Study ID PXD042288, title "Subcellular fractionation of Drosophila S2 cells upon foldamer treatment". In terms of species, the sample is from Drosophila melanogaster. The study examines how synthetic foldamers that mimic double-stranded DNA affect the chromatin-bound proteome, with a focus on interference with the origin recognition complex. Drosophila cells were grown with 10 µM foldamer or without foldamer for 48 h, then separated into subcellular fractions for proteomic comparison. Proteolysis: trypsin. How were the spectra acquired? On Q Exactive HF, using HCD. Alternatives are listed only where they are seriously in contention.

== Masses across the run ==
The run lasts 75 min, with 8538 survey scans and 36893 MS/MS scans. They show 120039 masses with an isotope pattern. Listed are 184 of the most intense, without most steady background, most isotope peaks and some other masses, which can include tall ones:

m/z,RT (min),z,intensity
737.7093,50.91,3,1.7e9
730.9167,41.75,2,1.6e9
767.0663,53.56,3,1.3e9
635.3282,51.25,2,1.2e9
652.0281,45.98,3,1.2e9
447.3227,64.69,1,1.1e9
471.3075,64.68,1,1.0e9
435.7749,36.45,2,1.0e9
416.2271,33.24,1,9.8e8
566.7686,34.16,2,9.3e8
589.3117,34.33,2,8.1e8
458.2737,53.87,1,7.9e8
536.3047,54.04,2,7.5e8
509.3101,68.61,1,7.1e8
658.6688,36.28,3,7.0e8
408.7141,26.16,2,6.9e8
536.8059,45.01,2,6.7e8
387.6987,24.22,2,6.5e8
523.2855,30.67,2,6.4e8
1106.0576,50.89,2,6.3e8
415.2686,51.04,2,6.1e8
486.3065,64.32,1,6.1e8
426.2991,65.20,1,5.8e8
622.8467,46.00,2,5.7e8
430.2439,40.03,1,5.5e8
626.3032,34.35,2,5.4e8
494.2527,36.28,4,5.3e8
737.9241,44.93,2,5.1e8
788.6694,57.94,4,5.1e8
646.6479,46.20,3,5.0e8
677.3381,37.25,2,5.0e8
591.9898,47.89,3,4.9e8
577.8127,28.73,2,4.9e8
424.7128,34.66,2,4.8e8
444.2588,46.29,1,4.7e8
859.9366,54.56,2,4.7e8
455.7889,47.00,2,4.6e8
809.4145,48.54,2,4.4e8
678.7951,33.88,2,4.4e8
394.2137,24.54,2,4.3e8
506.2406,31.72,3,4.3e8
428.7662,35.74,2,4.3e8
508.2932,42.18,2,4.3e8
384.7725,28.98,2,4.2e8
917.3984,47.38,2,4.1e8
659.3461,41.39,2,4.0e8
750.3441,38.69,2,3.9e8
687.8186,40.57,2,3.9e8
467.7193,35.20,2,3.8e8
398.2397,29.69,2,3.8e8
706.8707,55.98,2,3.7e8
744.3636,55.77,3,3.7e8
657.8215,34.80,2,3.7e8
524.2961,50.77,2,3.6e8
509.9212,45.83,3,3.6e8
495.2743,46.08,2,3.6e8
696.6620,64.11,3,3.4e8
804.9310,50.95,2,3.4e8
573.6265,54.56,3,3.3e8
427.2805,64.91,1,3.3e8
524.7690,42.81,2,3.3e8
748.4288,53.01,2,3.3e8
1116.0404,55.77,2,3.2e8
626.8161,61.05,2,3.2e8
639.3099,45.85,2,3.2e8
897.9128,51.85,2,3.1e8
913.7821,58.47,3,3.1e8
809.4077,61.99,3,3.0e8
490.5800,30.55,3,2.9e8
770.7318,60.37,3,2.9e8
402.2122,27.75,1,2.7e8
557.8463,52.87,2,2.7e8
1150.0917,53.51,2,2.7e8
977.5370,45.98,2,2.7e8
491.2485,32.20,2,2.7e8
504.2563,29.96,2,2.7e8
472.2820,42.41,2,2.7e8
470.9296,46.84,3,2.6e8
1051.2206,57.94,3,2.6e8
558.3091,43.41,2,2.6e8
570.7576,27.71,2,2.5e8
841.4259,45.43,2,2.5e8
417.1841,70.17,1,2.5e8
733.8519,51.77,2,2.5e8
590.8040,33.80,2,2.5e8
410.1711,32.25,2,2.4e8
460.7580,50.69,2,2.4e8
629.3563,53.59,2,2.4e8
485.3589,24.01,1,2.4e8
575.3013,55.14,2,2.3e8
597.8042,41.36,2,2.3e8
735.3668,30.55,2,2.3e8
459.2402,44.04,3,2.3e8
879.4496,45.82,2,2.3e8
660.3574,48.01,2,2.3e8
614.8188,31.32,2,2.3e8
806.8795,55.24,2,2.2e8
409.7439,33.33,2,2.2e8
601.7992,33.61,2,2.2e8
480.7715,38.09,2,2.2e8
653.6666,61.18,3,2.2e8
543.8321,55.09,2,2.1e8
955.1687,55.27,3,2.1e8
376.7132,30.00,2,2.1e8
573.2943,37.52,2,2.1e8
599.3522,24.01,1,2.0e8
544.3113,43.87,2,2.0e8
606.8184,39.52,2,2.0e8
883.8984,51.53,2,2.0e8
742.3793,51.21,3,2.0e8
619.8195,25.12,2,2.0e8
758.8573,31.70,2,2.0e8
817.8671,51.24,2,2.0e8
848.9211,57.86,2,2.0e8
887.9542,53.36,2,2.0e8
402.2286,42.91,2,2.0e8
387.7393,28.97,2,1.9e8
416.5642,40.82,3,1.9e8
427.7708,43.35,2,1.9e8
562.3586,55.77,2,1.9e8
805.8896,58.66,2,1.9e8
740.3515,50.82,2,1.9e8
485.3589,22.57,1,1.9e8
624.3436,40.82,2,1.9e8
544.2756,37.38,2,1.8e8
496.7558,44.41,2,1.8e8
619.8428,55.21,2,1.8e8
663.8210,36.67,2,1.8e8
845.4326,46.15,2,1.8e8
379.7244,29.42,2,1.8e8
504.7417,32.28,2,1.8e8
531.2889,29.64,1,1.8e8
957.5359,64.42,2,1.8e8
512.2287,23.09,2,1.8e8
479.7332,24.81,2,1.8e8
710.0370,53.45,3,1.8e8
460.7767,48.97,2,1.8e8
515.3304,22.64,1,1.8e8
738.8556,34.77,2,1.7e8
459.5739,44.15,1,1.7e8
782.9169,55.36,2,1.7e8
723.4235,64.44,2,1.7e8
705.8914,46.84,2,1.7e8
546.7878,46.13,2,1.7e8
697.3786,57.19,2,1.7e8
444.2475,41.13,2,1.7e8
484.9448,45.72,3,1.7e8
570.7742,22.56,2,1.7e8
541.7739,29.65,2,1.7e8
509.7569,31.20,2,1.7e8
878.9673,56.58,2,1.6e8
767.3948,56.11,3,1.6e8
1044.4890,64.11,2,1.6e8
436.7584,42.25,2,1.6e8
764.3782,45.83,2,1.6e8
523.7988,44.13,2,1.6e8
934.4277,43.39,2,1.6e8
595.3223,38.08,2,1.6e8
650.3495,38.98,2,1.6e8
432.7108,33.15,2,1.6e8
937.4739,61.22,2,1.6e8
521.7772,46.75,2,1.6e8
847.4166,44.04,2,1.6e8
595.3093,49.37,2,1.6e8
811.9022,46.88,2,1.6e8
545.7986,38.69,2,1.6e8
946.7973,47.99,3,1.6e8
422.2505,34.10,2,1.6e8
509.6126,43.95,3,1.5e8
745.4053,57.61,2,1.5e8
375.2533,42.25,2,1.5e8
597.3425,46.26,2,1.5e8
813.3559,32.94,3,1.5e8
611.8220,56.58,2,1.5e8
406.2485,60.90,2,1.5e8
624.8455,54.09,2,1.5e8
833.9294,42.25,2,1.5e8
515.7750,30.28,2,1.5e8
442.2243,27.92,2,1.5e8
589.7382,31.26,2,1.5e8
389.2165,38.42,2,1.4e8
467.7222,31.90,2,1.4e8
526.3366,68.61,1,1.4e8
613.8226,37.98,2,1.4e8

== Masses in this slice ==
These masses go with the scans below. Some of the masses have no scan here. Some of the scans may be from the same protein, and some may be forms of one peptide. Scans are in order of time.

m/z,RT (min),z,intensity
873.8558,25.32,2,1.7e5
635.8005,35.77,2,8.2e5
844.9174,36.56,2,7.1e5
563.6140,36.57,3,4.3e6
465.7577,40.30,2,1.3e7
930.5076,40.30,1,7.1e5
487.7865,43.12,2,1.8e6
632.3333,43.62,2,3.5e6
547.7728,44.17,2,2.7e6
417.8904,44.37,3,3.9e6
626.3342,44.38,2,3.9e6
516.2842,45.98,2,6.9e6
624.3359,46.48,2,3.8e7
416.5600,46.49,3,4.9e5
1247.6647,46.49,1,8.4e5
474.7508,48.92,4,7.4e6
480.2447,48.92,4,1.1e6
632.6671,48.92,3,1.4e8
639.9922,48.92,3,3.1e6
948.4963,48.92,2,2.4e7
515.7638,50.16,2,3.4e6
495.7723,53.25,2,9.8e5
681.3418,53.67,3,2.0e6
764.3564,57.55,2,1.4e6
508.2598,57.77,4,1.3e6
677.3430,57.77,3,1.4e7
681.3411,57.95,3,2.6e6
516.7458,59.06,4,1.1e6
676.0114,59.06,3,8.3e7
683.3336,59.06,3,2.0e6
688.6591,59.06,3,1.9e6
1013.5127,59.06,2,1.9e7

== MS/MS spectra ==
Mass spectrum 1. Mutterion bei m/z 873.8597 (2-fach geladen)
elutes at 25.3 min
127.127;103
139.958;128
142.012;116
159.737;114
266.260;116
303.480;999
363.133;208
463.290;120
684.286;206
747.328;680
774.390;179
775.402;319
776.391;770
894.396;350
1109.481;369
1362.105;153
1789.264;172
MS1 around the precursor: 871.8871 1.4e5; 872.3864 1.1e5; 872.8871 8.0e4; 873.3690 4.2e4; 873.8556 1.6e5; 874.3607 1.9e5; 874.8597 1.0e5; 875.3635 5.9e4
Assigned peaks: 747.328 (y8), 894.396 (y9), 1109.481 (y11), 363.133 (b3), 684.286 (y13-NH3(2+))
ID: M[+15.9949]SQM[+15.9949]QSQFGGGNDAEK
ID confidence: 90%
Source protein: GEO07442p1 (PDCD-5, Q9VUZ8)

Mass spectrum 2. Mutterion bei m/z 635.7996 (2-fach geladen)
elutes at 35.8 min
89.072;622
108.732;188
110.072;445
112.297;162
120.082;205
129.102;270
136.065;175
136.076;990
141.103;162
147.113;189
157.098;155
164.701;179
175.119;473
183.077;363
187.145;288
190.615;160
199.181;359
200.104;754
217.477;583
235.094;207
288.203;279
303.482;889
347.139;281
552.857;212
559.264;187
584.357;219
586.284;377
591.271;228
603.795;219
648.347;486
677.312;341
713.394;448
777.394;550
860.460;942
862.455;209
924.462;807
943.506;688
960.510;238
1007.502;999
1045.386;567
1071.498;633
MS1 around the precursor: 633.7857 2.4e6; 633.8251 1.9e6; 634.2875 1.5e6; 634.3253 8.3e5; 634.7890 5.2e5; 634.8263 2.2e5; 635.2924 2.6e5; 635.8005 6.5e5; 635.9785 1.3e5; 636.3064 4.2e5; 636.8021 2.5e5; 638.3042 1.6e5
Assigned peaks: 175.119 (y1), 288.203 (y2), 648.347 (y5), 777.394 (y6), 924.462 (y7), 1071.498 (y8), 200.104 (b2), 347.139 (b3), 713.394 (y6-CH4SO), 860.460 (y7-CH4SO), 1007.502 (y8-CH4SO), 591.271 (y9-H2O(2+)), 183.077 (b2-NH3), 120.082 (imm F)
ID: AQM[+15.9949]FENM[+15.9949]VIR
ID confidence: 99%
Source protein: GEO07442p1 (PDCD-5, Q9VUZ8)

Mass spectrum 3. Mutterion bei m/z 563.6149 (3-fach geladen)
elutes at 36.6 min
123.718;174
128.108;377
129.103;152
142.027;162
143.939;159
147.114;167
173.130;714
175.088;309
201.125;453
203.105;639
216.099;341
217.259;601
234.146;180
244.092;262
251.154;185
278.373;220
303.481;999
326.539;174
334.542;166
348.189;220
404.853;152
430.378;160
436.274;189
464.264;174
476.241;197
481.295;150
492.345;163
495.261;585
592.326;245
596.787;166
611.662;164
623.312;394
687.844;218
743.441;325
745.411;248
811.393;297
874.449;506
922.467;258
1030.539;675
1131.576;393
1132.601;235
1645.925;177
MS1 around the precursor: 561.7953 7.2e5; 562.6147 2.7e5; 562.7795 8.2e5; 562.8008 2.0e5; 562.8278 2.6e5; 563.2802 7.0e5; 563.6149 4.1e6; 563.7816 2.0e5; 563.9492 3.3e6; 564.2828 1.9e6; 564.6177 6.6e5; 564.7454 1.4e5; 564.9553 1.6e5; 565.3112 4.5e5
Assigned peaks: 147.114 (y1), 234.146 (y2), 348.189 (y3), 495.261 (y4), 745.411 (y6), 874.449 (y7), 1030.539 (y9), 1131.576 (y10), 623.312 (y11(2+)), 687.844 (y12(2+)), 201.125 (b2), 129.103 (y1-H2O), 173.130 (a2)
ID: VTNENTGVEHIFNSK
ID confidence: 99%
Source protein: GEO12024p1 (Dmel\CG15019, Q9VZC8)

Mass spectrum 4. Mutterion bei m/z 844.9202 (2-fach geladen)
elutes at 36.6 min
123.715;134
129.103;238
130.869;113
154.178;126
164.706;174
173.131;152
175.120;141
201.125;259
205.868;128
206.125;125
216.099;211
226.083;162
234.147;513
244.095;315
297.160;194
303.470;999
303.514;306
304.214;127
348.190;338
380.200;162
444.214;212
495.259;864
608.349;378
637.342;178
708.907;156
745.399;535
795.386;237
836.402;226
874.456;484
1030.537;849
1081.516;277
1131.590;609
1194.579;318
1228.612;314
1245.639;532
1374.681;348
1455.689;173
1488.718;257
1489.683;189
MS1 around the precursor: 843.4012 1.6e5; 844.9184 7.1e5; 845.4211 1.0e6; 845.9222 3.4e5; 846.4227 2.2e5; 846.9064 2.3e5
The same neutral mass as scan 3, in a different charge state and at about the same time. Recurring here: that scan's b2, y2, y3, y4, y6, y7, y9 and y10.
Assigned peaks: 234.147 (y2), 348.190 (y3), 495.259 (y4), 608.349 (y5), 745.399 (y6), 874.456 (y7), 1030.537 (y9), 1131.590 (y10), 1245.639 (y11), 1374.681 (y12), 1488.718 (y13), 795.386 (y14(2+)), 201.125 (b2), 444.214 (b4), 1081.516 (b10), 1194.579 (b11), 1455.689 (b13), 129.103 (y1-H2O), 1228.612 (y11-NH3), 297.160 (b3-H2O), 173.131 (a2), 836.402 (p-NH3(2+)), 216.099 (internal TN), 226.083 (internal NE-H2O), 244.095 (internal NE)
ID: VTNENTGVEHIFNSK
ID confidence: 99%
Source protein: GEO12024p1 (Dmel\CG15019, Q9VZC8)

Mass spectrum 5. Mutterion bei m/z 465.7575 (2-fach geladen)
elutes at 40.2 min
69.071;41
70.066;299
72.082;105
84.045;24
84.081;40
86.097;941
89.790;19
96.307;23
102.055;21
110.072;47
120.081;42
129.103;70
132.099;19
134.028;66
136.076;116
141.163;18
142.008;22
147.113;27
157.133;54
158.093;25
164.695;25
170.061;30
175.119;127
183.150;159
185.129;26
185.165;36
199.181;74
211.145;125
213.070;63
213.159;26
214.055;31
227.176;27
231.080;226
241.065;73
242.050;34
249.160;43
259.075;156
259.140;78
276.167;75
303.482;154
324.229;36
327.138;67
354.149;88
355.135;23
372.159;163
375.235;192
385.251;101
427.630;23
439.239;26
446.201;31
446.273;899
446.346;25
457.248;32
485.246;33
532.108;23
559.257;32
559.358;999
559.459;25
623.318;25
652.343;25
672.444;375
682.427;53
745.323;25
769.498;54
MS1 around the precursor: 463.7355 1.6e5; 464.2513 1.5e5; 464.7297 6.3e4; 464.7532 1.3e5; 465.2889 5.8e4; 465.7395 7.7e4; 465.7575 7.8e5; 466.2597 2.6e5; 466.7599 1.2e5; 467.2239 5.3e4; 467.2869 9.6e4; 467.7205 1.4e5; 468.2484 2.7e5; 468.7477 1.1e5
Assigned peaks: 175.119 (y1), 276.167 (y2), 375.235 (y3), 446.273 (y4), 559.358 (y5), 672.444 (y6), 769.498 (y7), 385.251 (y7(2+)), 259.075 (b2), 372.159 (b3), 485.246 (b4), 158.093 (y1-NH3), 259.140 (y2-NH3), 241.065 (b2-H2O), 354.149 (b3-H2O), 134.028 (a1), 231.080 (a2), 457.248 (p-NH3(2+)), 157.133 (internal IA-CO), 183.150 (internal PI-CO), 185.129 (internal IA), 199.181 (internal II-CO), 211.145 (internal PI), 227.176 (internal II), 324.229 (internal PII), 70.066 (imm P), 72.082 (imm V), 86.097 (imm L/I)
ID: C[+58.0055]PIIAVTR
ID confidence: 90%
Source protein: Pyruvate kinase (Pyk, O62619)

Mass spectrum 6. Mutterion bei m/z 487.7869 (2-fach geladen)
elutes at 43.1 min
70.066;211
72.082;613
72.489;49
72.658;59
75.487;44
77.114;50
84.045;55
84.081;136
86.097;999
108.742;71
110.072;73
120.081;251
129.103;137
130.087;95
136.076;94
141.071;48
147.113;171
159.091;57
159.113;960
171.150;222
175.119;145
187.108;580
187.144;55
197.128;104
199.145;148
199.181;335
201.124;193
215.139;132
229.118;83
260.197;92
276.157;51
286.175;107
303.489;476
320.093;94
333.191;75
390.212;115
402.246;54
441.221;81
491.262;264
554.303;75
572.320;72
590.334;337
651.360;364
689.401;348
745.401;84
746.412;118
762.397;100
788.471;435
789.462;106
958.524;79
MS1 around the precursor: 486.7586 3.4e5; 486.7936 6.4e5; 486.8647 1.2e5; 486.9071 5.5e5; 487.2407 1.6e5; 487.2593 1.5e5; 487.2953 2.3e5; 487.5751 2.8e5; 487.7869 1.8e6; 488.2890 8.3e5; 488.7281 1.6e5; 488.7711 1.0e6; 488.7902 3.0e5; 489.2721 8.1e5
Assigned peaks: 147.113 (y1), 333.191 (y2), 390.212 (y3), 491.262 (y4), 590.334 (y5), 689.401 (y6), 788.471 (y7), 187.108 (b2), 286.175 (b3), 129.103 (y1-H2O), 130.087 (y1-NH3), 572.320 (y5-H2O), 159.113 (a2), 171.150 (internal VV-CO), 199.145 (internal VV), 201.124 (internal VT), 72.082 (imm V), 84.081 (imm K-NH3), 159.091 (imm W)
ID: SVVVVTGWK
ID confidence: 99%
Source protein: Pyruvate kinase (Pyk, O62619)

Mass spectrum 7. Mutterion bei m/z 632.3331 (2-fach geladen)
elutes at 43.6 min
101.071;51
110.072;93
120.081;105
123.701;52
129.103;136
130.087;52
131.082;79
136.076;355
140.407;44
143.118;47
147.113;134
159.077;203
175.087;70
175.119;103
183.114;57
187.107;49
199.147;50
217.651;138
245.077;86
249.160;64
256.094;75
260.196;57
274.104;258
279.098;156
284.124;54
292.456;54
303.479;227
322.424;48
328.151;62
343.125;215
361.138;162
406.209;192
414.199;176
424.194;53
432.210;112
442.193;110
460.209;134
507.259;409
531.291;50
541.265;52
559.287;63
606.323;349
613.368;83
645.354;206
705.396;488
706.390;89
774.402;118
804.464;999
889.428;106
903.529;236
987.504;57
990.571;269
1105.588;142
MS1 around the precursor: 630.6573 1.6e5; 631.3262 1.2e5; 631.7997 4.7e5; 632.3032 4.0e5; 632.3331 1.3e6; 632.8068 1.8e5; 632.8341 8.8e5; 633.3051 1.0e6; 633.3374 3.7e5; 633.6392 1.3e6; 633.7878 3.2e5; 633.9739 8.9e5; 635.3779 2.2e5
Assigned peaks: 147.113 (y1), 406.209 (y3), 507.259 (y4), 606.323 (y5), 705.396 (y6), 804.464 (y7), 903.529 (y8), 990.571 (y9), 1105.588 (y10), 159.077 (b2), 274.104 (b3), 361.138 (b4), 460.209 (b5), 129.103 (y1-H2O), 130.087 (y1-NH3), 256.094 (b3-H2O), 343.125 (b4-H2O), 442.193 (b5-H2O), 541.265 (b6-H2O), 131.082 (a2), 432.210 (a5), 187.107 (internal SV), 199.147 (internal VV)
ID: TGDSVVVVTGW[+15.9949]K
ID confidence: 75%
Source protein: Pyruvate kinase (Pyk, O62619), if the peptide is right

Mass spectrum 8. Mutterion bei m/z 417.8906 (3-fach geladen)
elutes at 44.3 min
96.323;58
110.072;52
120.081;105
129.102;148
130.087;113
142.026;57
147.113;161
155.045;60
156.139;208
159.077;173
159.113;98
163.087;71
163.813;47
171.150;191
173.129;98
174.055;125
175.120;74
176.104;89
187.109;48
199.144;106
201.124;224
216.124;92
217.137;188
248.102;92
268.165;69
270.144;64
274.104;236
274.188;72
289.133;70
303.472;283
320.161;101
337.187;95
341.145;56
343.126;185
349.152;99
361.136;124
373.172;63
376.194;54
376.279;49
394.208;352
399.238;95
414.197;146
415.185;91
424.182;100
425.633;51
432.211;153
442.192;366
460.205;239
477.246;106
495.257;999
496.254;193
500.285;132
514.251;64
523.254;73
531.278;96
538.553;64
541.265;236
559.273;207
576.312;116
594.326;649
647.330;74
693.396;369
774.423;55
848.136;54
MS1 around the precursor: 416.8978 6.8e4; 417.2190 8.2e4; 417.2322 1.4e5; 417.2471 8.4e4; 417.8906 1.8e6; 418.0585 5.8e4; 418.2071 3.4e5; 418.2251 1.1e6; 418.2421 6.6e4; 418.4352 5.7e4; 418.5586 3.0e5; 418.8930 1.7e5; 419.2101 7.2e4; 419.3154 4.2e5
Assigned peaks: 147.113 (y1), 337.187 (y2), 394.208 (y3), 495.257 (y4), 594.326 (y5), 693.396 (y6), 159.077 (b2), 274.104 (b3), 361.136 (b4), 460.205 (b5), 559.273 (b6), 129.102 (y1-H2O), 130.087 (y1-NH3), 320.161 (y2-NH3), 477.246 (y4-H2O), 576.312 (y5-H2O), 343.126 (b4-H2O), 442.192 (b5-H2O), 541.265 (b6-H2O), 432.211 (a5), 531.278 (a6), 159.113 (internal SV-CO), 171.150 (internal VV-CO), 173.129 (internal VT-CO), 187.109 (internal SV), 199.144 (internal VV), 201.124 (internal VT), 248.102 (internal GW[+3.9949]), 349.152 (internal TGW[+3.9949])
ID: TGDSVVVVTGW[+3.9949]K
ID confidence: 90%
Source protein: Pyruvate kinase (Pyk, O62619)

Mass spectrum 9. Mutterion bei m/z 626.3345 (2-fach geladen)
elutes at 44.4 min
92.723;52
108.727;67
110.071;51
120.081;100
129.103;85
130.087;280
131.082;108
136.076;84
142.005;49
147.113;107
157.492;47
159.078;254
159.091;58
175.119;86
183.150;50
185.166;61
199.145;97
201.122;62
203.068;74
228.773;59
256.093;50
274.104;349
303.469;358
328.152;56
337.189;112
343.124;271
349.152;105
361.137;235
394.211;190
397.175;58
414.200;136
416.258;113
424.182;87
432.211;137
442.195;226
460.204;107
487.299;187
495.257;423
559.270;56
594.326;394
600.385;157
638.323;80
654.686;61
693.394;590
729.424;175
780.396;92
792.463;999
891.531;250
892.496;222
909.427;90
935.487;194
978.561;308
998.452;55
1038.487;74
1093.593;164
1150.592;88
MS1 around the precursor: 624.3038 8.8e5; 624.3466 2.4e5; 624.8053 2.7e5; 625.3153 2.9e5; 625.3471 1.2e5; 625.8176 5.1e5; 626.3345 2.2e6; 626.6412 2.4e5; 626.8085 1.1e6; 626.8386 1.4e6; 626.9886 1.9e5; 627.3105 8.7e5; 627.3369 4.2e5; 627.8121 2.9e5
Same neutral mass as scan 8, in a different charge state and at about the same time. The peaks in common include that scan's b5, b6, y1, y2, y3, y4, y5 and y6.
Assigned peaks: 147.113 (y1), 337.189 (y2), 394.211 (y3), 495.257 (y4), 594.326 (y5), 693.394 (y6), 792.463 (y7), 891.531 (y8), 978.561 (y9), 1093.593 (y10), 159.078 (b2), 274.104 (b3), 361.137 (b4), 460.204 (b5), 559.270 (b6), 129.103 (y1-H2O), 130.087 (y1-NH3), 256.093 (b3-H2O), 343.124 (b4-H2O), 442.195 (b5-H2O), 131.082 (a2), 432.211 (a5), 199.145 (internal VV), 201.122 (internal VT), 203.068 (internal DS), 349.152 (internal TGW[+3.9949]), 159.091 (imm W)
ID: TGDSVVVVTGW[+3.9949]K
ID confidence: 90%
Source protein: Pyruvate kinase (Pyk, O62619)

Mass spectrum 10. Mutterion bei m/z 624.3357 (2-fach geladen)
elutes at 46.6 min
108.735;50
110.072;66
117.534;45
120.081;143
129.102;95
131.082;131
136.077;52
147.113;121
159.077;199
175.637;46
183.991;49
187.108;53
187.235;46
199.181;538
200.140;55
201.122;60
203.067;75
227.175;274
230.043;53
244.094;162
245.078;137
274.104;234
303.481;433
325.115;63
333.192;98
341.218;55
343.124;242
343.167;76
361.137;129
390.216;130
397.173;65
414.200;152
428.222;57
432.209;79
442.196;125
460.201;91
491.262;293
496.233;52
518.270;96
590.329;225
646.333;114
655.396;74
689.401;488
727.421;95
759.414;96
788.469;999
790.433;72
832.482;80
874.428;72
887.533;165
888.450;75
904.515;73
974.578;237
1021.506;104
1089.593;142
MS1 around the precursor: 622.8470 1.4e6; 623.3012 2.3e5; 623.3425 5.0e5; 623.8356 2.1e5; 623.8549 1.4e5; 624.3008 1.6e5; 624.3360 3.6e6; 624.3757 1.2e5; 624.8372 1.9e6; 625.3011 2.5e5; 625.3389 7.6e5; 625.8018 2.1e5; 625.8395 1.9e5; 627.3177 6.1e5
Against scan 8, the neutral mass is about 3.99 Da lighter. The peaks in common include scan 8's b2, b3, b4, b5 and y1. Moved by the same mass: scan 8's y2 to 333.192, y3 to 390.216, y4 to 491.262, y5 to 590.329, y6 to 689.401.
Assigned peaks: 147.113 (y1), 333.192 (y2), 390.216 (y3), 491.262 (y4), 590.329 (y5), 689.401 (y6), 788.469 (y7), 887.533 (y8), 974.578 (y9), 1089.593 (y10), 159.077 (b2), 274.104 (b3), 361.137 (b4), 460.201 (b5), 129.102 (y1-H2O), 343.124 (b4-H2O), 442.196 (b5-H2O), 131.082 (a2), 432.209 (a5), 187.108 (internal SV), 201.122 (internal VT), 203.067 (internal DS)
ID: TGDSVVVVTGWK
ID confidence: 99%
Source protein: Pyruvate kinase (Pyk, O62619)

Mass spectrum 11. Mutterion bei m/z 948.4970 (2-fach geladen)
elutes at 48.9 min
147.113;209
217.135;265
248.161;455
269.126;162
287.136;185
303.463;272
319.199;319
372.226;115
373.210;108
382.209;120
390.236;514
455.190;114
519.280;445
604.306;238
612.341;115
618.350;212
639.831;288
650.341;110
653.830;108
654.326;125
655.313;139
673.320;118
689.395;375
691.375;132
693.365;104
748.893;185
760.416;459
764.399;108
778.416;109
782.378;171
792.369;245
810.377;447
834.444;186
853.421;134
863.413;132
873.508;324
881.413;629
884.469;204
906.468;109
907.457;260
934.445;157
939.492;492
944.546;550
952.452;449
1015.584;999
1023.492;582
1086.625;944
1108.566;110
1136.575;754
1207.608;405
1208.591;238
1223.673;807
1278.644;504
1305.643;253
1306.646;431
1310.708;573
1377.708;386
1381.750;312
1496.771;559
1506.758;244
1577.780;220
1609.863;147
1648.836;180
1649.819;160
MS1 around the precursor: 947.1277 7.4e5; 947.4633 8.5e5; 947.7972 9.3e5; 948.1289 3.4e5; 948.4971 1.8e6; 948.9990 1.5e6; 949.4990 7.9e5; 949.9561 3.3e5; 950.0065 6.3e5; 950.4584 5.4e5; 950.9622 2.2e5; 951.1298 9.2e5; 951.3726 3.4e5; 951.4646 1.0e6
Assigned peaks: 147.113 (y1), 248.161 (y2), 319.199 (y3), 390.236 (y4), 519.280 (y5), 618.350 (y6), 689.395 (y7), 760.416 (y8), 873.508 (y9), 944.546 (y10), 1015.584 (y11), 1086.625 (y12), 1223.673 (y13), 612.341 (y13(2+)), 1310.708 (y14), 1381.750 (y15), 691.375 (y15(2+)), 1496.771 (y16), 748.893 (y16(2+)), 1609.863 (y17), 884.469 (y19(2+)), 287.136 (b4), 673.320 (b8), 810.377 (b9), 881.413 (b10), 952.452 (b11), 1023.492 (b12), 1136.575 (b13), 1207.608 (b14), 604.306 (b14(2+)), 1278.644 (b15), 639.831 (b15(2+)), 1377.708 (b16), 1506.758 (b17), 1577.780 (b18), 1648.836 (b19), 372.226 (y4-H2O), 373.210 (y4-NH3), 269.126 (b4-H2O), 382.209 (b5-H2O), 655.313 (b8-H2O), 792.369 (b9-H2O), 863.413 (b10-H2O), 934.445 (b11-H2O), 782.378 (a9), 853.421 (a10), 939.492 (p-H2O(2+))
ID: GAGTIDASHAAAIAAVEAATK
ID confidence: 99%
Source protein: Pyruvate kinase (Pyk, O62619)

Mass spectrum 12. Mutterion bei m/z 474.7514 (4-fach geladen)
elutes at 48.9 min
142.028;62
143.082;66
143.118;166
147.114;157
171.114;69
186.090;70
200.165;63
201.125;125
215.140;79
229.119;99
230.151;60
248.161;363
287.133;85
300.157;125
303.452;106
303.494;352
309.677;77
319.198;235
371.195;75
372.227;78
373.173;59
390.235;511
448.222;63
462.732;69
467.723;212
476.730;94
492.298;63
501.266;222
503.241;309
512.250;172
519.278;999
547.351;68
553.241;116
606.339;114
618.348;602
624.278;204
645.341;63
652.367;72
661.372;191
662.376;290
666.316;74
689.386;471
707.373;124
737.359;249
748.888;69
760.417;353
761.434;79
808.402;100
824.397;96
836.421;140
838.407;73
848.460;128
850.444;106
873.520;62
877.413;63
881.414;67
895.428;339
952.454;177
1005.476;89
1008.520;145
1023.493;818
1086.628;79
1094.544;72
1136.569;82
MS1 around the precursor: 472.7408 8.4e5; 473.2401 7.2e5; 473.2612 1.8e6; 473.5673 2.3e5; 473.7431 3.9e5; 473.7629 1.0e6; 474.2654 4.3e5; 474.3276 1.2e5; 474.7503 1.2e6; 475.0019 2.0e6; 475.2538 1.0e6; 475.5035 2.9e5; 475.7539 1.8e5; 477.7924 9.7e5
Same neutral mass as scan 11, in a different charge state and at about the same time. The peaks in common include scan 11's y4, y5, y6, y7, y8, y9, y12 and y16(2+).
Assigned peaks: 147.114 (y1), 248.161 (y2), 319.198 (y3), 390.235 (y4), 519.278 (y5), 618.348 (y6), 309.677 (y6(2+)), 689.386 (y7), 760.417 (y8), 873.520 (y9), 1086.628 (y12), 748.888 (y16(2+)), 186.090 (b3), 287.133 (b4), 881.414 (b10), 952.454 (b11), 476.730 (b11(2+)), 1023.493 (b12), 512.250 (b12(2+)), 1136.569 (b13), 230.151 (y2-H2O), 372.227 (y4-H2O), 501.266 (y5-H2O), 467.723 (b11-H2O(2+)), 1005.476 (b12-H2O), 503.241 (b12-H2O(2+)), 143.082 (internal AA), 143.118 (internal AV-CO), 171.114 (internal AV), 201.125 (internal ID-CO), 215.140 (internal TI), 229.119 (internal ID), 300.157 (internal IDA), 371.195 (internal AAVE), 373.173 (internal EAAT)
ID: GAGTIDASHAAAIAAVEAATK
ID confidence: 99%
Source protein: Pyruvate kinase (Pyk, O62619)

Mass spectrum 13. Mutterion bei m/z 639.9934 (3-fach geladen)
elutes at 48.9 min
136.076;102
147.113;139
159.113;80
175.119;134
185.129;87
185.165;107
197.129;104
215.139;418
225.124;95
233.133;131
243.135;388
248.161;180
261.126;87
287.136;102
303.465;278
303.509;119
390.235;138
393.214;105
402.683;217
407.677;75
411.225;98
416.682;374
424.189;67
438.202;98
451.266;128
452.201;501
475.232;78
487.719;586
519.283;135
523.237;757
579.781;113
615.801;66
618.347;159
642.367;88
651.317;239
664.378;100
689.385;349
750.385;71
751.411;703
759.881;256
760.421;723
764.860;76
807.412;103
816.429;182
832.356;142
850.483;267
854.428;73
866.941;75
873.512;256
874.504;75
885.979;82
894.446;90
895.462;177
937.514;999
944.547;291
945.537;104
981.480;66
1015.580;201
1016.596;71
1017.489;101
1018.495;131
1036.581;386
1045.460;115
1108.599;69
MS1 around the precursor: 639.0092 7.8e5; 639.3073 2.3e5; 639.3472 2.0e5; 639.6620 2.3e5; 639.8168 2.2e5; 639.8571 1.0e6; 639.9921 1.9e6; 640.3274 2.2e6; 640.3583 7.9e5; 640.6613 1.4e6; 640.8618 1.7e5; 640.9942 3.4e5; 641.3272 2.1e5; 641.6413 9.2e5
Compared with scan 11, this peptide measures about 21.98 Da heavier. Recurring here: that scan's y4, y5, y6, y7, y8, y9, y10 and y11. Shifted by that mass, divided by the ion's charge: that scan's b9 to 832.356, b12 to 1045.460, y16(2+) to 759.881, y19(2+) to 895.462.
Assigned peaks: 147.113 (y1), 248.161 (y2), 390.235 (y4), 519.283 (y5), 618.347 (y6), 689.385 (y7), 760.421 (y8), 873.512 (y9), 944.547 (y10), 1015.580 (y11), 759.881 (y16(2+)), 816.429 (y17(2+)), 866.941 (y18(2+)), 895.462 (y19(2+)), 287.136 (b4), 832.356 (b9), 416.682 (b9(2+)), 452.201 (b10(2+)), 487.719 (b11(2+)), 1045.460 (b12), 523.237 (b12(2+)), 579.781 (b13(2+)), 807.412 (y17-H2O(2+)), 407.677 (b9-H2O(2+)), 185.129 (internal AI), 197.129 (internal TI-H2O), 215.139 (internal TI)
ID: GAGTIDASHAAAIAAVEAATK with a sodium ion in place of a proton (+21.982 Da); the site is not settled
ID confidence: 90%
Source protein: Pyruvate kinase (Pyk, O62619)

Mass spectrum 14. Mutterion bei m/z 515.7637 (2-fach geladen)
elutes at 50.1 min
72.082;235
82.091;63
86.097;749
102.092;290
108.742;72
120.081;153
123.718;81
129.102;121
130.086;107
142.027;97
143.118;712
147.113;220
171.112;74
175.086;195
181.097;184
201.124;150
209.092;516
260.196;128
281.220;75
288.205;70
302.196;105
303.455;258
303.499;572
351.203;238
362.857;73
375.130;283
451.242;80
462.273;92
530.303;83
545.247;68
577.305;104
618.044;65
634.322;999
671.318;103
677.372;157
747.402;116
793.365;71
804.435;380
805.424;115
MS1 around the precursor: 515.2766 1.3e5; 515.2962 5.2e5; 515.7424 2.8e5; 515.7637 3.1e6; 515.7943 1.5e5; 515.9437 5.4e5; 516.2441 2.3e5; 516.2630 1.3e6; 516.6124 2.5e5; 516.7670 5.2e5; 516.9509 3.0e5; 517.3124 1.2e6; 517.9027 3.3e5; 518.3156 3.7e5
Assigned peaks: 147.113 (y1), 260.196 (y2), 462.273 (y3), 577.305 (y4), 634.322 (y5), 747.402 (y6), 804.435 (y7), 451.242 (y8(2+)), 129.102 (y1-H2O), 130.086 (y1-NH3), 209.092 (b2-H2O), 143.118 (internal GL-CO), 171.112 (internal GL), 375.130 (internal GDW[+15.9949]), 86.097 (imm L/I)
ID: EPGLGDW[+15.9949]LK
ID confidence: 90%
Source protein: Pyruvate kinase (Pyk, O62619)

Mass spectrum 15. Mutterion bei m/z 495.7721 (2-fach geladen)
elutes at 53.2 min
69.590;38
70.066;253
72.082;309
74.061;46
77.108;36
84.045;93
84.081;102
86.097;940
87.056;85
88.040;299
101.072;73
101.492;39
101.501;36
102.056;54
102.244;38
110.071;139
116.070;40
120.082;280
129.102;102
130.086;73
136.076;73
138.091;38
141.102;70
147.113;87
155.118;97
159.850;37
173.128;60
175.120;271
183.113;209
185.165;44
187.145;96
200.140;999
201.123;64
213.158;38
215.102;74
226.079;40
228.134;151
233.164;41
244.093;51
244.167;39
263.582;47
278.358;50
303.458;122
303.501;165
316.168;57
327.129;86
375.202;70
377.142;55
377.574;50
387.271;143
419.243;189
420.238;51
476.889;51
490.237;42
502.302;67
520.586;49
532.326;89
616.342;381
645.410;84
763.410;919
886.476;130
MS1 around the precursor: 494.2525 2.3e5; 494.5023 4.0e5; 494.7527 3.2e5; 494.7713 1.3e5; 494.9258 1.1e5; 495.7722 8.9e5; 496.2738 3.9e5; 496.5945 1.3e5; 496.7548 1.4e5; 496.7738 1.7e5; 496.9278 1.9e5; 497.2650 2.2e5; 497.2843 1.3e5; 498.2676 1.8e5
Assigned peaks: 175.120 (y1), 387.271 (y3), 502.302 (y4), 616.342 (y5), 763.410 (y6), 228.134 (b2), 375.202 (b3), 87.056 (a1), 200.140 (a2), 185.165 (internal LV-CO), 213.158 (internal LV), 72.082 (imm V), 86.097 (imm L/I), 88.040 (imm D), 120.082 (imm F)
ID: NLFNDLVR
ID confidence: 98%
Source protein: Pyruvate kinase (Pyk, O62619)

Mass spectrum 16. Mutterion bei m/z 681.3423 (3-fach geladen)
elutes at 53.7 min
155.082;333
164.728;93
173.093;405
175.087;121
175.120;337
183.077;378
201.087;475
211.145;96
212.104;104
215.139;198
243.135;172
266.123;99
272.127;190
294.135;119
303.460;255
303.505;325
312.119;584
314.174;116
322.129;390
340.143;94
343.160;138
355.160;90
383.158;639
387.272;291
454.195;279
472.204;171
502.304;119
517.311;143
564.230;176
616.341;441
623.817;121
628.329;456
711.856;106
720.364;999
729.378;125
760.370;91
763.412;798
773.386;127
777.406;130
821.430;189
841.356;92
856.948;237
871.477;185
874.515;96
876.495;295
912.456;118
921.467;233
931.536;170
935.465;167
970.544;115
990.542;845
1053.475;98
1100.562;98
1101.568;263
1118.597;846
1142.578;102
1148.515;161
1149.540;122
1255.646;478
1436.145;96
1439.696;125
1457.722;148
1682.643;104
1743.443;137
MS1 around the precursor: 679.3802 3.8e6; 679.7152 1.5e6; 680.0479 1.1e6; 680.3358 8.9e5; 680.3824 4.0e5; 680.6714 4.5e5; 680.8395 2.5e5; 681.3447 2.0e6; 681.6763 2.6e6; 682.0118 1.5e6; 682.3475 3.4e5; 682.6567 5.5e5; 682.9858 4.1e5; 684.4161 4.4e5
Relative to scan 15, this peptide measures about 1051.48 Da heavier. Recurring here: that scan's y1, y3, y4, y5 and y6.
Assigned peaks: 175.120 (y1), 387.272 (y3), 502.304 (y4), 616.341 (y5), 763.412 (y6), 876.495 (y7), 990.542 (y8), 1118.597 (y9), 1255.646 (y10), 628.329 (y10(2+)), 1457.722 (y11), 821.430 (y13(2+)), 856.948 (y14(2+)), 921.467 (y15(2+)), 201.087 (b2), 472.204 (b5), 1101.568 (y9-NH3), 720.364 (y11-H2O(2+)), 777.406 (y12-NH3(2+)), 912.456 (y15-H2O(2+)), 183.077 (b2-H2O), 312.119 (b3-H2O), 383.158 (b4-H2O), 454.195 (b5-H2O), 1148.515 (b10-H2O), 173.093 (a2), 266.123 (internal HQ), 272.127 (internal AEA), 340.143 (internal W[+15.9949]H), 343.160 (internal NDL)
ID: EAEAALW[+15.9949]HQNLFNDLVR
ID confidence: 90%
Source protein: Pyruvate kinase (Pyk, O62619)

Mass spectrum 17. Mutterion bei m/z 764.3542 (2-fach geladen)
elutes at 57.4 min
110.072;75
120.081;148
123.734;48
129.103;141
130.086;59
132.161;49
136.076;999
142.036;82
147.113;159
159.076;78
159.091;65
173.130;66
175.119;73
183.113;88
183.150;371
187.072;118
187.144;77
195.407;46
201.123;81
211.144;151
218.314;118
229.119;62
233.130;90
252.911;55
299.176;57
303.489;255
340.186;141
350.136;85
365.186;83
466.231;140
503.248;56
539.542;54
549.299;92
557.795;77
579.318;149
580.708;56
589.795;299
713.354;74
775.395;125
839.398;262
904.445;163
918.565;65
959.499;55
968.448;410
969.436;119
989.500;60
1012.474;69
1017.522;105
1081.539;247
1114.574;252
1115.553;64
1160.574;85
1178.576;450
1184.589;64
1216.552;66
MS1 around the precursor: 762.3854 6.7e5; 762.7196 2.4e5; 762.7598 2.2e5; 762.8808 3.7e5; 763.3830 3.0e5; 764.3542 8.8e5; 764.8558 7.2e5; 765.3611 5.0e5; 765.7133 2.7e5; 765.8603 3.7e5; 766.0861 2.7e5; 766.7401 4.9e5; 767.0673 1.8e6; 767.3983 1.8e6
Assigned peaks: 147.113 (y1), 365.186 (y3), 466.231 (y4), 579.318 (y5), 839.398 (y7), 968.448 (y8), 1081.539 (y9), 1178.576 (y10), 589.795 (y10(2+)), 187.072 (b2), 350.136 (b3), 129.103 (y1-H2O), 130.086 (y1-NH3), 201.123 (y2-NH3), 904.445 (y8-CH4SO), 1160.574 (y10-H2O), 557.795 (y10-CH4SO(2+)), 159.076 (a2), 183.150 (internal PL-CO), 211.144 (internal PL), 340.186 (internal PLE), 503.248 (internal EYPL), 713.354 (internal PLEC[+58.0055]VL), 136.076 (imm Y)
ID: GEYPLEC[+58.0055]VLTM[+15.9949]AK
ID confidence: 90%
Source protein: Pyruvate kinase (Pyk, O62619)

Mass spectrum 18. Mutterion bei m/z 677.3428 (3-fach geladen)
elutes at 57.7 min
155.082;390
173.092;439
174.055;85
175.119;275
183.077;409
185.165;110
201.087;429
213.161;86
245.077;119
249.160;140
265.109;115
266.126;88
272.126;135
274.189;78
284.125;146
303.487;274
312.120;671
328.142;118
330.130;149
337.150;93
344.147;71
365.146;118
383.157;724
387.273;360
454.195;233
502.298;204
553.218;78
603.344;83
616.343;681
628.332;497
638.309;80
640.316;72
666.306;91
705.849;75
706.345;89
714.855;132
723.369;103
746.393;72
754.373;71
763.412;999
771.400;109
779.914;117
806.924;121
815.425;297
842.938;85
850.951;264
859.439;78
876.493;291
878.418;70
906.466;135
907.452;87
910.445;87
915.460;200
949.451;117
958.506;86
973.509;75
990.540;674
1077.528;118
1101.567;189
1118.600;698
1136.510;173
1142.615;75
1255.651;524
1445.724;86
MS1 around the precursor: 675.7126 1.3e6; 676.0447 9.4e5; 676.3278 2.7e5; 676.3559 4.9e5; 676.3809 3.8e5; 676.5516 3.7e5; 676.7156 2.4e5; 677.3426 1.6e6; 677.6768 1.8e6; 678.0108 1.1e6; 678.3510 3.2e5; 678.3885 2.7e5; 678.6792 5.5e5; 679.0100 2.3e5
Relative to scan 16, the neutral mass is about 12.00 Da lighter. The peaks in common include that scan's y4, y5, y6, y7, y8, y9, y10 and y10(2+). Shifted by that mass, divided by the ion's charge: that scan's y11 to 1445.724, y13(2+) to 815.425, y14(2+) to 850.951.
Assigned peaks: 175.119 (y1), 274.189 (y2), 387.273 (y3), 502.298 (y4), 616.343 (y5), 763.412 (y6), 876.493 (y7), 990.540 (y8), 1118.600 (y9), 1255.651 (y10), 628.332 (y10(2+)), 1445.724 (y11), 723.369 (y11(2+)), 779.914 (y12(2+)), 815.425 (y13(2+)), 850.951 (y14(2+)), 201.087 (b2), 330.130 (b3), 746.393 (y6-NH3), 973.509 (y8-NH3), 1101.567 (y9-NH3), 714.855 (y11-NH3(2+)), 771.400 (y12-NH3(2+)), 806.924 (y13-NH3(2+)), 906.466 (y15-H2O(2+)), 183.077 (b2-H2O), 312.120 (b3-H2O), 383.157 (b4-H2O), 454.195 (b5-H2O), 1136.510 (b10-H2O), 173.092 (a2), 185.165 (internal LV-CO), 213.161 (internal LV), 266.126 (internal HQ), 272.126 (internal AEA), 328.142 (internal W[+3.9949]H)
ID: EAEAALW[+3.9949]HQNLFNDLVR
ID confidence: 90%
Source protein: Pyruvate kinase (Pyk, O62619)

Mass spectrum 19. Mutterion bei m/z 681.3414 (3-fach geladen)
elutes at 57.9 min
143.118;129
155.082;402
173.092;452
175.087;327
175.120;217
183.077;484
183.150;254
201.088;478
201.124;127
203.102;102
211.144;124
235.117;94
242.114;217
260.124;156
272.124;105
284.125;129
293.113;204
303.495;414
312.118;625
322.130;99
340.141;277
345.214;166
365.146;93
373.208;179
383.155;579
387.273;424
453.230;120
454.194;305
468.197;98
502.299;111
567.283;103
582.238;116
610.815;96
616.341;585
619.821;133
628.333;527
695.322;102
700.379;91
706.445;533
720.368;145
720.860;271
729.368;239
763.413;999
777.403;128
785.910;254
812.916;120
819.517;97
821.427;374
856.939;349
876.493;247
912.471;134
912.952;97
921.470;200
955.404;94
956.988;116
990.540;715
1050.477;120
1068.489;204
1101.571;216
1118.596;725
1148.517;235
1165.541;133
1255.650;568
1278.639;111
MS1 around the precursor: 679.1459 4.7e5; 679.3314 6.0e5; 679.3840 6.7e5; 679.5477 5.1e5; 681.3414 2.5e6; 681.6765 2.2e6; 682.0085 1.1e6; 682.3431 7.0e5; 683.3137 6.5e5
The same precursor as scan 16, but 4 min later. Recurring here: scan 16's y7, y8, y9, y10, y10(2+), y13(2+), y14(2+) and y15(2+).
Assigned peaks: 175.120 (y1), 387.273 (y3), 502.299 (y4), 616.341 (y5), 763.413 (y6), 876.493 (y7), 990.540 (y8), 1118.596 (y9), 1255.650 (y10), 628.333 (y10(2+)), 729.368 (y11(2+)), 785.910 (y12(2+)), 821.427 (y13(2+)), 856.939 (y14(2+)), 921.470 (y15(2+)), 956.988 (y16(2+)), 201.088 (b2), 373.208 (y6-H2O(2+)), 1101.571 (y9-NH3), 619.821 (y10-NH3(2+)), 720.368 (y11-H2O(2+)), 720.860 (y11-NH3(2+)), 777.403 (y12-NH3(2+)), 812.916 (y13-NH3(2+)), 912.471 (y15-H2O(2+)), 912.952 (y15-NH3(2+)), 183.077 (b2-H2O), 312.118 (b3-H2O), 383.155 (b4-H2O), 454.194 (b5-H2O), 567.283 (b6-H2O), 1148.517 (b10-H2O), 173.092 (a2), 272.124 (internal AEA), 340.141 (internal W[+15.9949]H), 468.197 (internal W[+15.9949]HQ)
ID: EAEAALW[+15.9949]HQNLFNDLVR
ID confidence: 90%
Source protein: Pyruvate kinase (Pyk, O62619)

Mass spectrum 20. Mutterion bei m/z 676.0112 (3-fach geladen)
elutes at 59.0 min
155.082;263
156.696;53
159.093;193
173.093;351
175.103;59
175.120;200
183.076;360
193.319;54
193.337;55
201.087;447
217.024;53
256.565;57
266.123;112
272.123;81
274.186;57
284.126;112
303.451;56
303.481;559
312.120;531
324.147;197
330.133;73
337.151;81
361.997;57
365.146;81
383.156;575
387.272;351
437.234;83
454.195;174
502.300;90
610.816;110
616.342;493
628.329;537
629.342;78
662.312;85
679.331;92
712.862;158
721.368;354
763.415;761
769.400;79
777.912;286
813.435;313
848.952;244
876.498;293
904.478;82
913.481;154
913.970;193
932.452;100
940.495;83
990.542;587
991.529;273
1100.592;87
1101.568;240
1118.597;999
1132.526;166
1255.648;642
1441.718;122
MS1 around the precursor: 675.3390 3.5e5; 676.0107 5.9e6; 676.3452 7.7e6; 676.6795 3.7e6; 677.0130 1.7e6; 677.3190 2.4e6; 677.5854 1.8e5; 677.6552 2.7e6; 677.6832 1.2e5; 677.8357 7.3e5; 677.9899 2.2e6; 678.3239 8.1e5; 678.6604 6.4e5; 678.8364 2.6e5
Against scan 18, the neutral mass is about 3.99 Da lighter. The peaks in common include scan 18's y4, y5, y6, y7, y8, y9, y10 and y10(2+). Shifted by that mass, divided by the ion's charge: that scan's y11 to 1441.718, y11(2+) to 721.368, y12(2+) to 777.912, y13(2+) to 813.435, y14(2+) to 848.952.
Assigned peaks: 175.120 (y1), 274.186 (y2), 387.272 (y3), 502.300 (y4), 616.342 (y5), 763.415 (y6), 876.498 (y7), 990.542 (y8), 1118.597 (y9), 1255.648 (y10), 628.329 (y10(2+)), 1441.718 (y11), 721.368 (y11(2+)), 777.912 (y12(2+)), 813.435 (y13(2+)), 848.952 (y14(2+)), 913.481 (y15(2+)), 201.087 (b2), 330.133 (b3), 1100.592 (y9-H2O), 1101.568 (y9-NH3), 712.862 (y11-NH3(2+)), 769.400 (y12-NH3(2+)), 904.478 (y15-H2O(2+)), 183.076 (b2-H2O), 312.120 (b3-H2O), 383.156 (b4-H2O), 454.195 (b5-H2O), 1132.526 (b10-H2O), 173.093 (a2), 266.123 (internal HQ), 272.123 (internal AEA), 324.147 (internal WH), 437.234 (internal LWH), 159.093 (imm W)
ID: EAEAALWHQNLFNDLVR
ID confidence: 99%
Source protein: Pyruvate kinase (Pyk, O62619)

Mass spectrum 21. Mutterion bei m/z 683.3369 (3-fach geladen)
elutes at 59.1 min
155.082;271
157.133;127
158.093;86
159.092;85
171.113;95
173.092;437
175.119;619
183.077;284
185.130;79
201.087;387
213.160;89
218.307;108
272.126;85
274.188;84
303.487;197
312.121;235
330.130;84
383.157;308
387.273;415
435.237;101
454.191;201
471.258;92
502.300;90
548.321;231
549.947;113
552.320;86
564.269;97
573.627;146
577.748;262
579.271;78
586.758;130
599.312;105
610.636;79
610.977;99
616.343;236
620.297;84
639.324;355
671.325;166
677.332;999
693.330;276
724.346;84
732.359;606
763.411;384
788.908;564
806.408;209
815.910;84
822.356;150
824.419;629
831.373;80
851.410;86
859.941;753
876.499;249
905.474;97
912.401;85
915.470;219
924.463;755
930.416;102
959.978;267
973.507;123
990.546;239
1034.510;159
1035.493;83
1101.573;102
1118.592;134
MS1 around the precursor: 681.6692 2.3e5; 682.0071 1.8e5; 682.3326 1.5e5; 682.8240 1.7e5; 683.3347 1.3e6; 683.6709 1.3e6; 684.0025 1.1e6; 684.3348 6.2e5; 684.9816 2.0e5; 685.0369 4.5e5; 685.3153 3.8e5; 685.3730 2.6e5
Assigned peaks: no ion series assigned
ID: none found

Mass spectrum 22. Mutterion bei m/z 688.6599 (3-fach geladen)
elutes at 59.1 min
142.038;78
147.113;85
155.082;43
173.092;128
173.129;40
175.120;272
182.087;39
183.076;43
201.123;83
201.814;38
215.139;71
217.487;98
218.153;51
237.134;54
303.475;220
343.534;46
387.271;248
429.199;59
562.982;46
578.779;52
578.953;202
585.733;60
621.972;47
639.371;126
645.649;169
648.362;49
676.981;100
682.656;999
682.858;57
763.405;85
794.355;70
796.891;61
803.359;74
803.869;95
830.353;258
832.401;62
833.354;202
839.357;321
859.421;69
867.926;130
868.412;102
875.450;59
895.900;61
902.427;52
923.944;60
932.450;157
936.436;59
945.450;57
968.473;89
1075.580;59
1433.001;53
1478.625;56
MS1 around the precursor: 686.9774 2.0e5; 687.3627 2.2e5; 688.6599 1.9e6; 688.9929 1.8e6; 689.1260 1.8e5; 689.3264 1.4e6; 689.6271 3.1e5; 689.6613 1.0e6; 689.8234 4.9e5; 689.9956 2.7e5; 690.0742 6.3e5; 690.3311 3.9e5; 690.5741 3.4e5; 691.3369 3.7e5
Relative to scan 20, the neutral mass is about 37.95 Da heavier. Recurring here: that scan's y1 and y3. Moved by the same mass, divided by the ion's charge: that scan's y12(2+) to 796.891, y13(2+) to 832.401, y14(2+) to 867.926, y15(2+) to 932.450.
Assigned peaks: 175.120 (y1), 387.271 (y3), 578.779 (y9(2+)), 796.891 (y12(2+)), 832.401 (y13(2+)), 867.926 (y14(2+)), 578.953 (y14(3+)), 932.450 (y15(2+)), 621.972 (y15(3+)), 645.649 (y16(3+)), 839.357 (b14(2+)), 895.900 (b15(2+)), 859.421 (y14-NH3(2+)), 923.944 (y15-NH3(2+)), 183.076 (b2-H2O), 830.353 (b14-H2O(2+)), 936.436 (b16-H2O(2+)), 173.092 (a2), 682.656 (p-H2O(3+))
ID: EAEAALWHQNLFNDLVR with a calcium ion in place of two protons (+37.947 Da) (unlocalised)
ID confidence: 90%
Source protein: Pyruvate kinase (Pyk, O62619)

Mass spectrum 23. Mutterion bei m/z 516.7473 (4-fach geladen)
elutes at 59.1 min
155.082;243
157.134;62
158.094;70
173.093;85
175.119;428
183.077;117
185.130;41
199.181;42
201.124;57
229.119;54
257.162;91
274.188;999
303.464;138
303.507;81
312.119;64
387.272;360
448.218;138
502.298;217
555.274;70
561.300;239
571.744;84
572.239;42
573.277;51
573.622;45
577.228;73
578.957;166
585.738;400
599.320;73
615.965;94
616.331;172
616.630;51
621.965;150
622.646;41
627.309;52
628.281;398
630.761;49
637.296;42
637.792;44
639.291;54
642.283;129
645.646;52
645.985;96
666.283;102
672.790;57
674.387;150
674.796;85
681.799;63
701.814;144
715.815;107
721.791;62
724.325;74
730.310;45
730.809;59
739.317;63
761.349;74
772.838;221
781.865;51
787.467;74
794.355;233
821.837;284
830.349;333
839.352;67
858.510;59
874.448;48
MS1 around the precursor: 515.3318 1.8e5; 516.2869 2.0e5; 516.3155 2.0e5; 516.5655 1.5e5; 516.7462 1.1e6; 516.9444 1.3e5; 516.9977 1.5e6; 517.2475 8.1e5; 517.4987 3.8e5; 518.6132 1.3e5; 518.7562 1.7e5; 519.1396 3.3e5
Assigned peaks: no ion series assigned
ID: no peptide assigned

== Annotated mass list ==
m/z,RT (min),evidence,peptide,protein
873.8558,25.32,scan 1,M[+15.9949]SQM[+15.9949]QSQFGGGNDAEK,PDCD-5
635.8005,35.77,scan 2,AQM[+15.9949]FENM[+15.9949]VIR,PDCD-5
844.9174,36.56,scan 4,VTNENTGVEHIFNSK,GEO12024p1 (Q9VZC8)
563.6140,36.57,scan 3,VTNENTGVEHIFNSK,GEO12024p1 (Q9VZC8)
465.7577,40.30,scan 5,C[+58.0055]PIIAVTR,Pyk
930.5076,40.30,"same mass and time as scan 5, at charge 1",C[+58.0055]PIIAVTR,Pyk
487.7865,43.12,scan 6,SVVVVTGWK,Pyk
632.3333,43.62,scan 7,TGDSVVVVTGW[+15.9949]K (uncertain),"Pyk, if the peptide is right"
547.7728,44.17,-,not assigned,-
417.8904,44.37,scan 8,TGDSVVVVTGW[+3.9949]K,Pyk
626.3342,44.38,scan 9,TGDSVVVVTGW[+3.9949]K,Pyk
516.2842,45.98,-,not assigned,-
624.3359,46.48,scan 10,TGDSVVVVTGWK,Pyk
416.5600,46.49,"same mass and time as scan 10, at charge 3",TGDSVVVVTGWK,Pyk
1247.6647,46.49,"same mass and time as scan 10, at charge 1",TGDSVVVVTGWK,Pyk
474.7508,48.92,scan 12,GAGTIDASHAAAIAAVEAATK,Pyk
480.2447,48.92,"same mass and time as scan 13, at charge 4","GAGTIDASHAAAIAAVEAATK, carrying a sodium ion in place of a proton (+21.982 Da) at an undetermined site",Pyk
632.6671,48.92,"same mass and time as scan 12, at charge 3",GAGTIDASHAAAIAAVEAATK,Pyk
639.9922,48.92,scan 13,"GAGTIDASHAAAIAAVEAATK and a sodium ion in place of a proton (+21.982 Da), position not fixed by the fragments",Pyk
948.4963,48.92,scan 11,GAGTIDASHAAAIAAVEAATK,Pyk
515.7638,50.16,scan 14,EPGLGDW[+15.9949]LK,Pyk
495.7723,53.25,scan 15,NLFNDLVR,Pyk
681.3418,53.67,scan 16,EAEAALW[+15.9949]HQNLFNDLVR,Pyk
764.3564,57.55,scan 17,GEYPLEC[+58.0055]VLTM[+15.9949]AK,Pyk
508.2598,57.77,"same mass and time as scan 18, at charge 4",EAEAALW[+3.9949]HQNLFNDLVR,Pyk
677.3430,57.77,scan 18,EAEAALW[+3.9949]HQNLFNDLVR,Pyk
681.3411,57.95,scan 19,EAEAALW[+15.9949]HQNLFNDLVR,Pyk
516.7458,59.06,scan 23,not assigned,-
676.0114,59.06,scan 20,EAEAALWHQNLFNDLVR,Pyk
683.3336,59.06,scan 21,not assigned,-
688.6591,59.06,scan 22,"EAEAALWHQNLFNDLVR plus a calcium ion in place of two protons (+37.947 Da), site not determined",Pyk
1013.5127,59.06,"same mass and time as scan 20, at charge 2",EAEAALWHQNLFNDLVR,Pyk

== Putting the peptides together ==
- Scans 1 and 2: 2 peptides of GEO07442p1 (PDCD-5, Q9VUZ8). These scans cover residues 14-29 and 71-80 of its 133 residues.
- Scans 5, 6, 8, 9, 10, 11, 12, 13, 14, 15, 16, 17, 18, 19, 20 and 22: 8 peptides of Pyruvate kinase (Pyk, O62619). These scans cover residues 371-383, 387-424, 450-457, 478-486 and 507-518 of its 533 residues. Scan 7 may belong here too.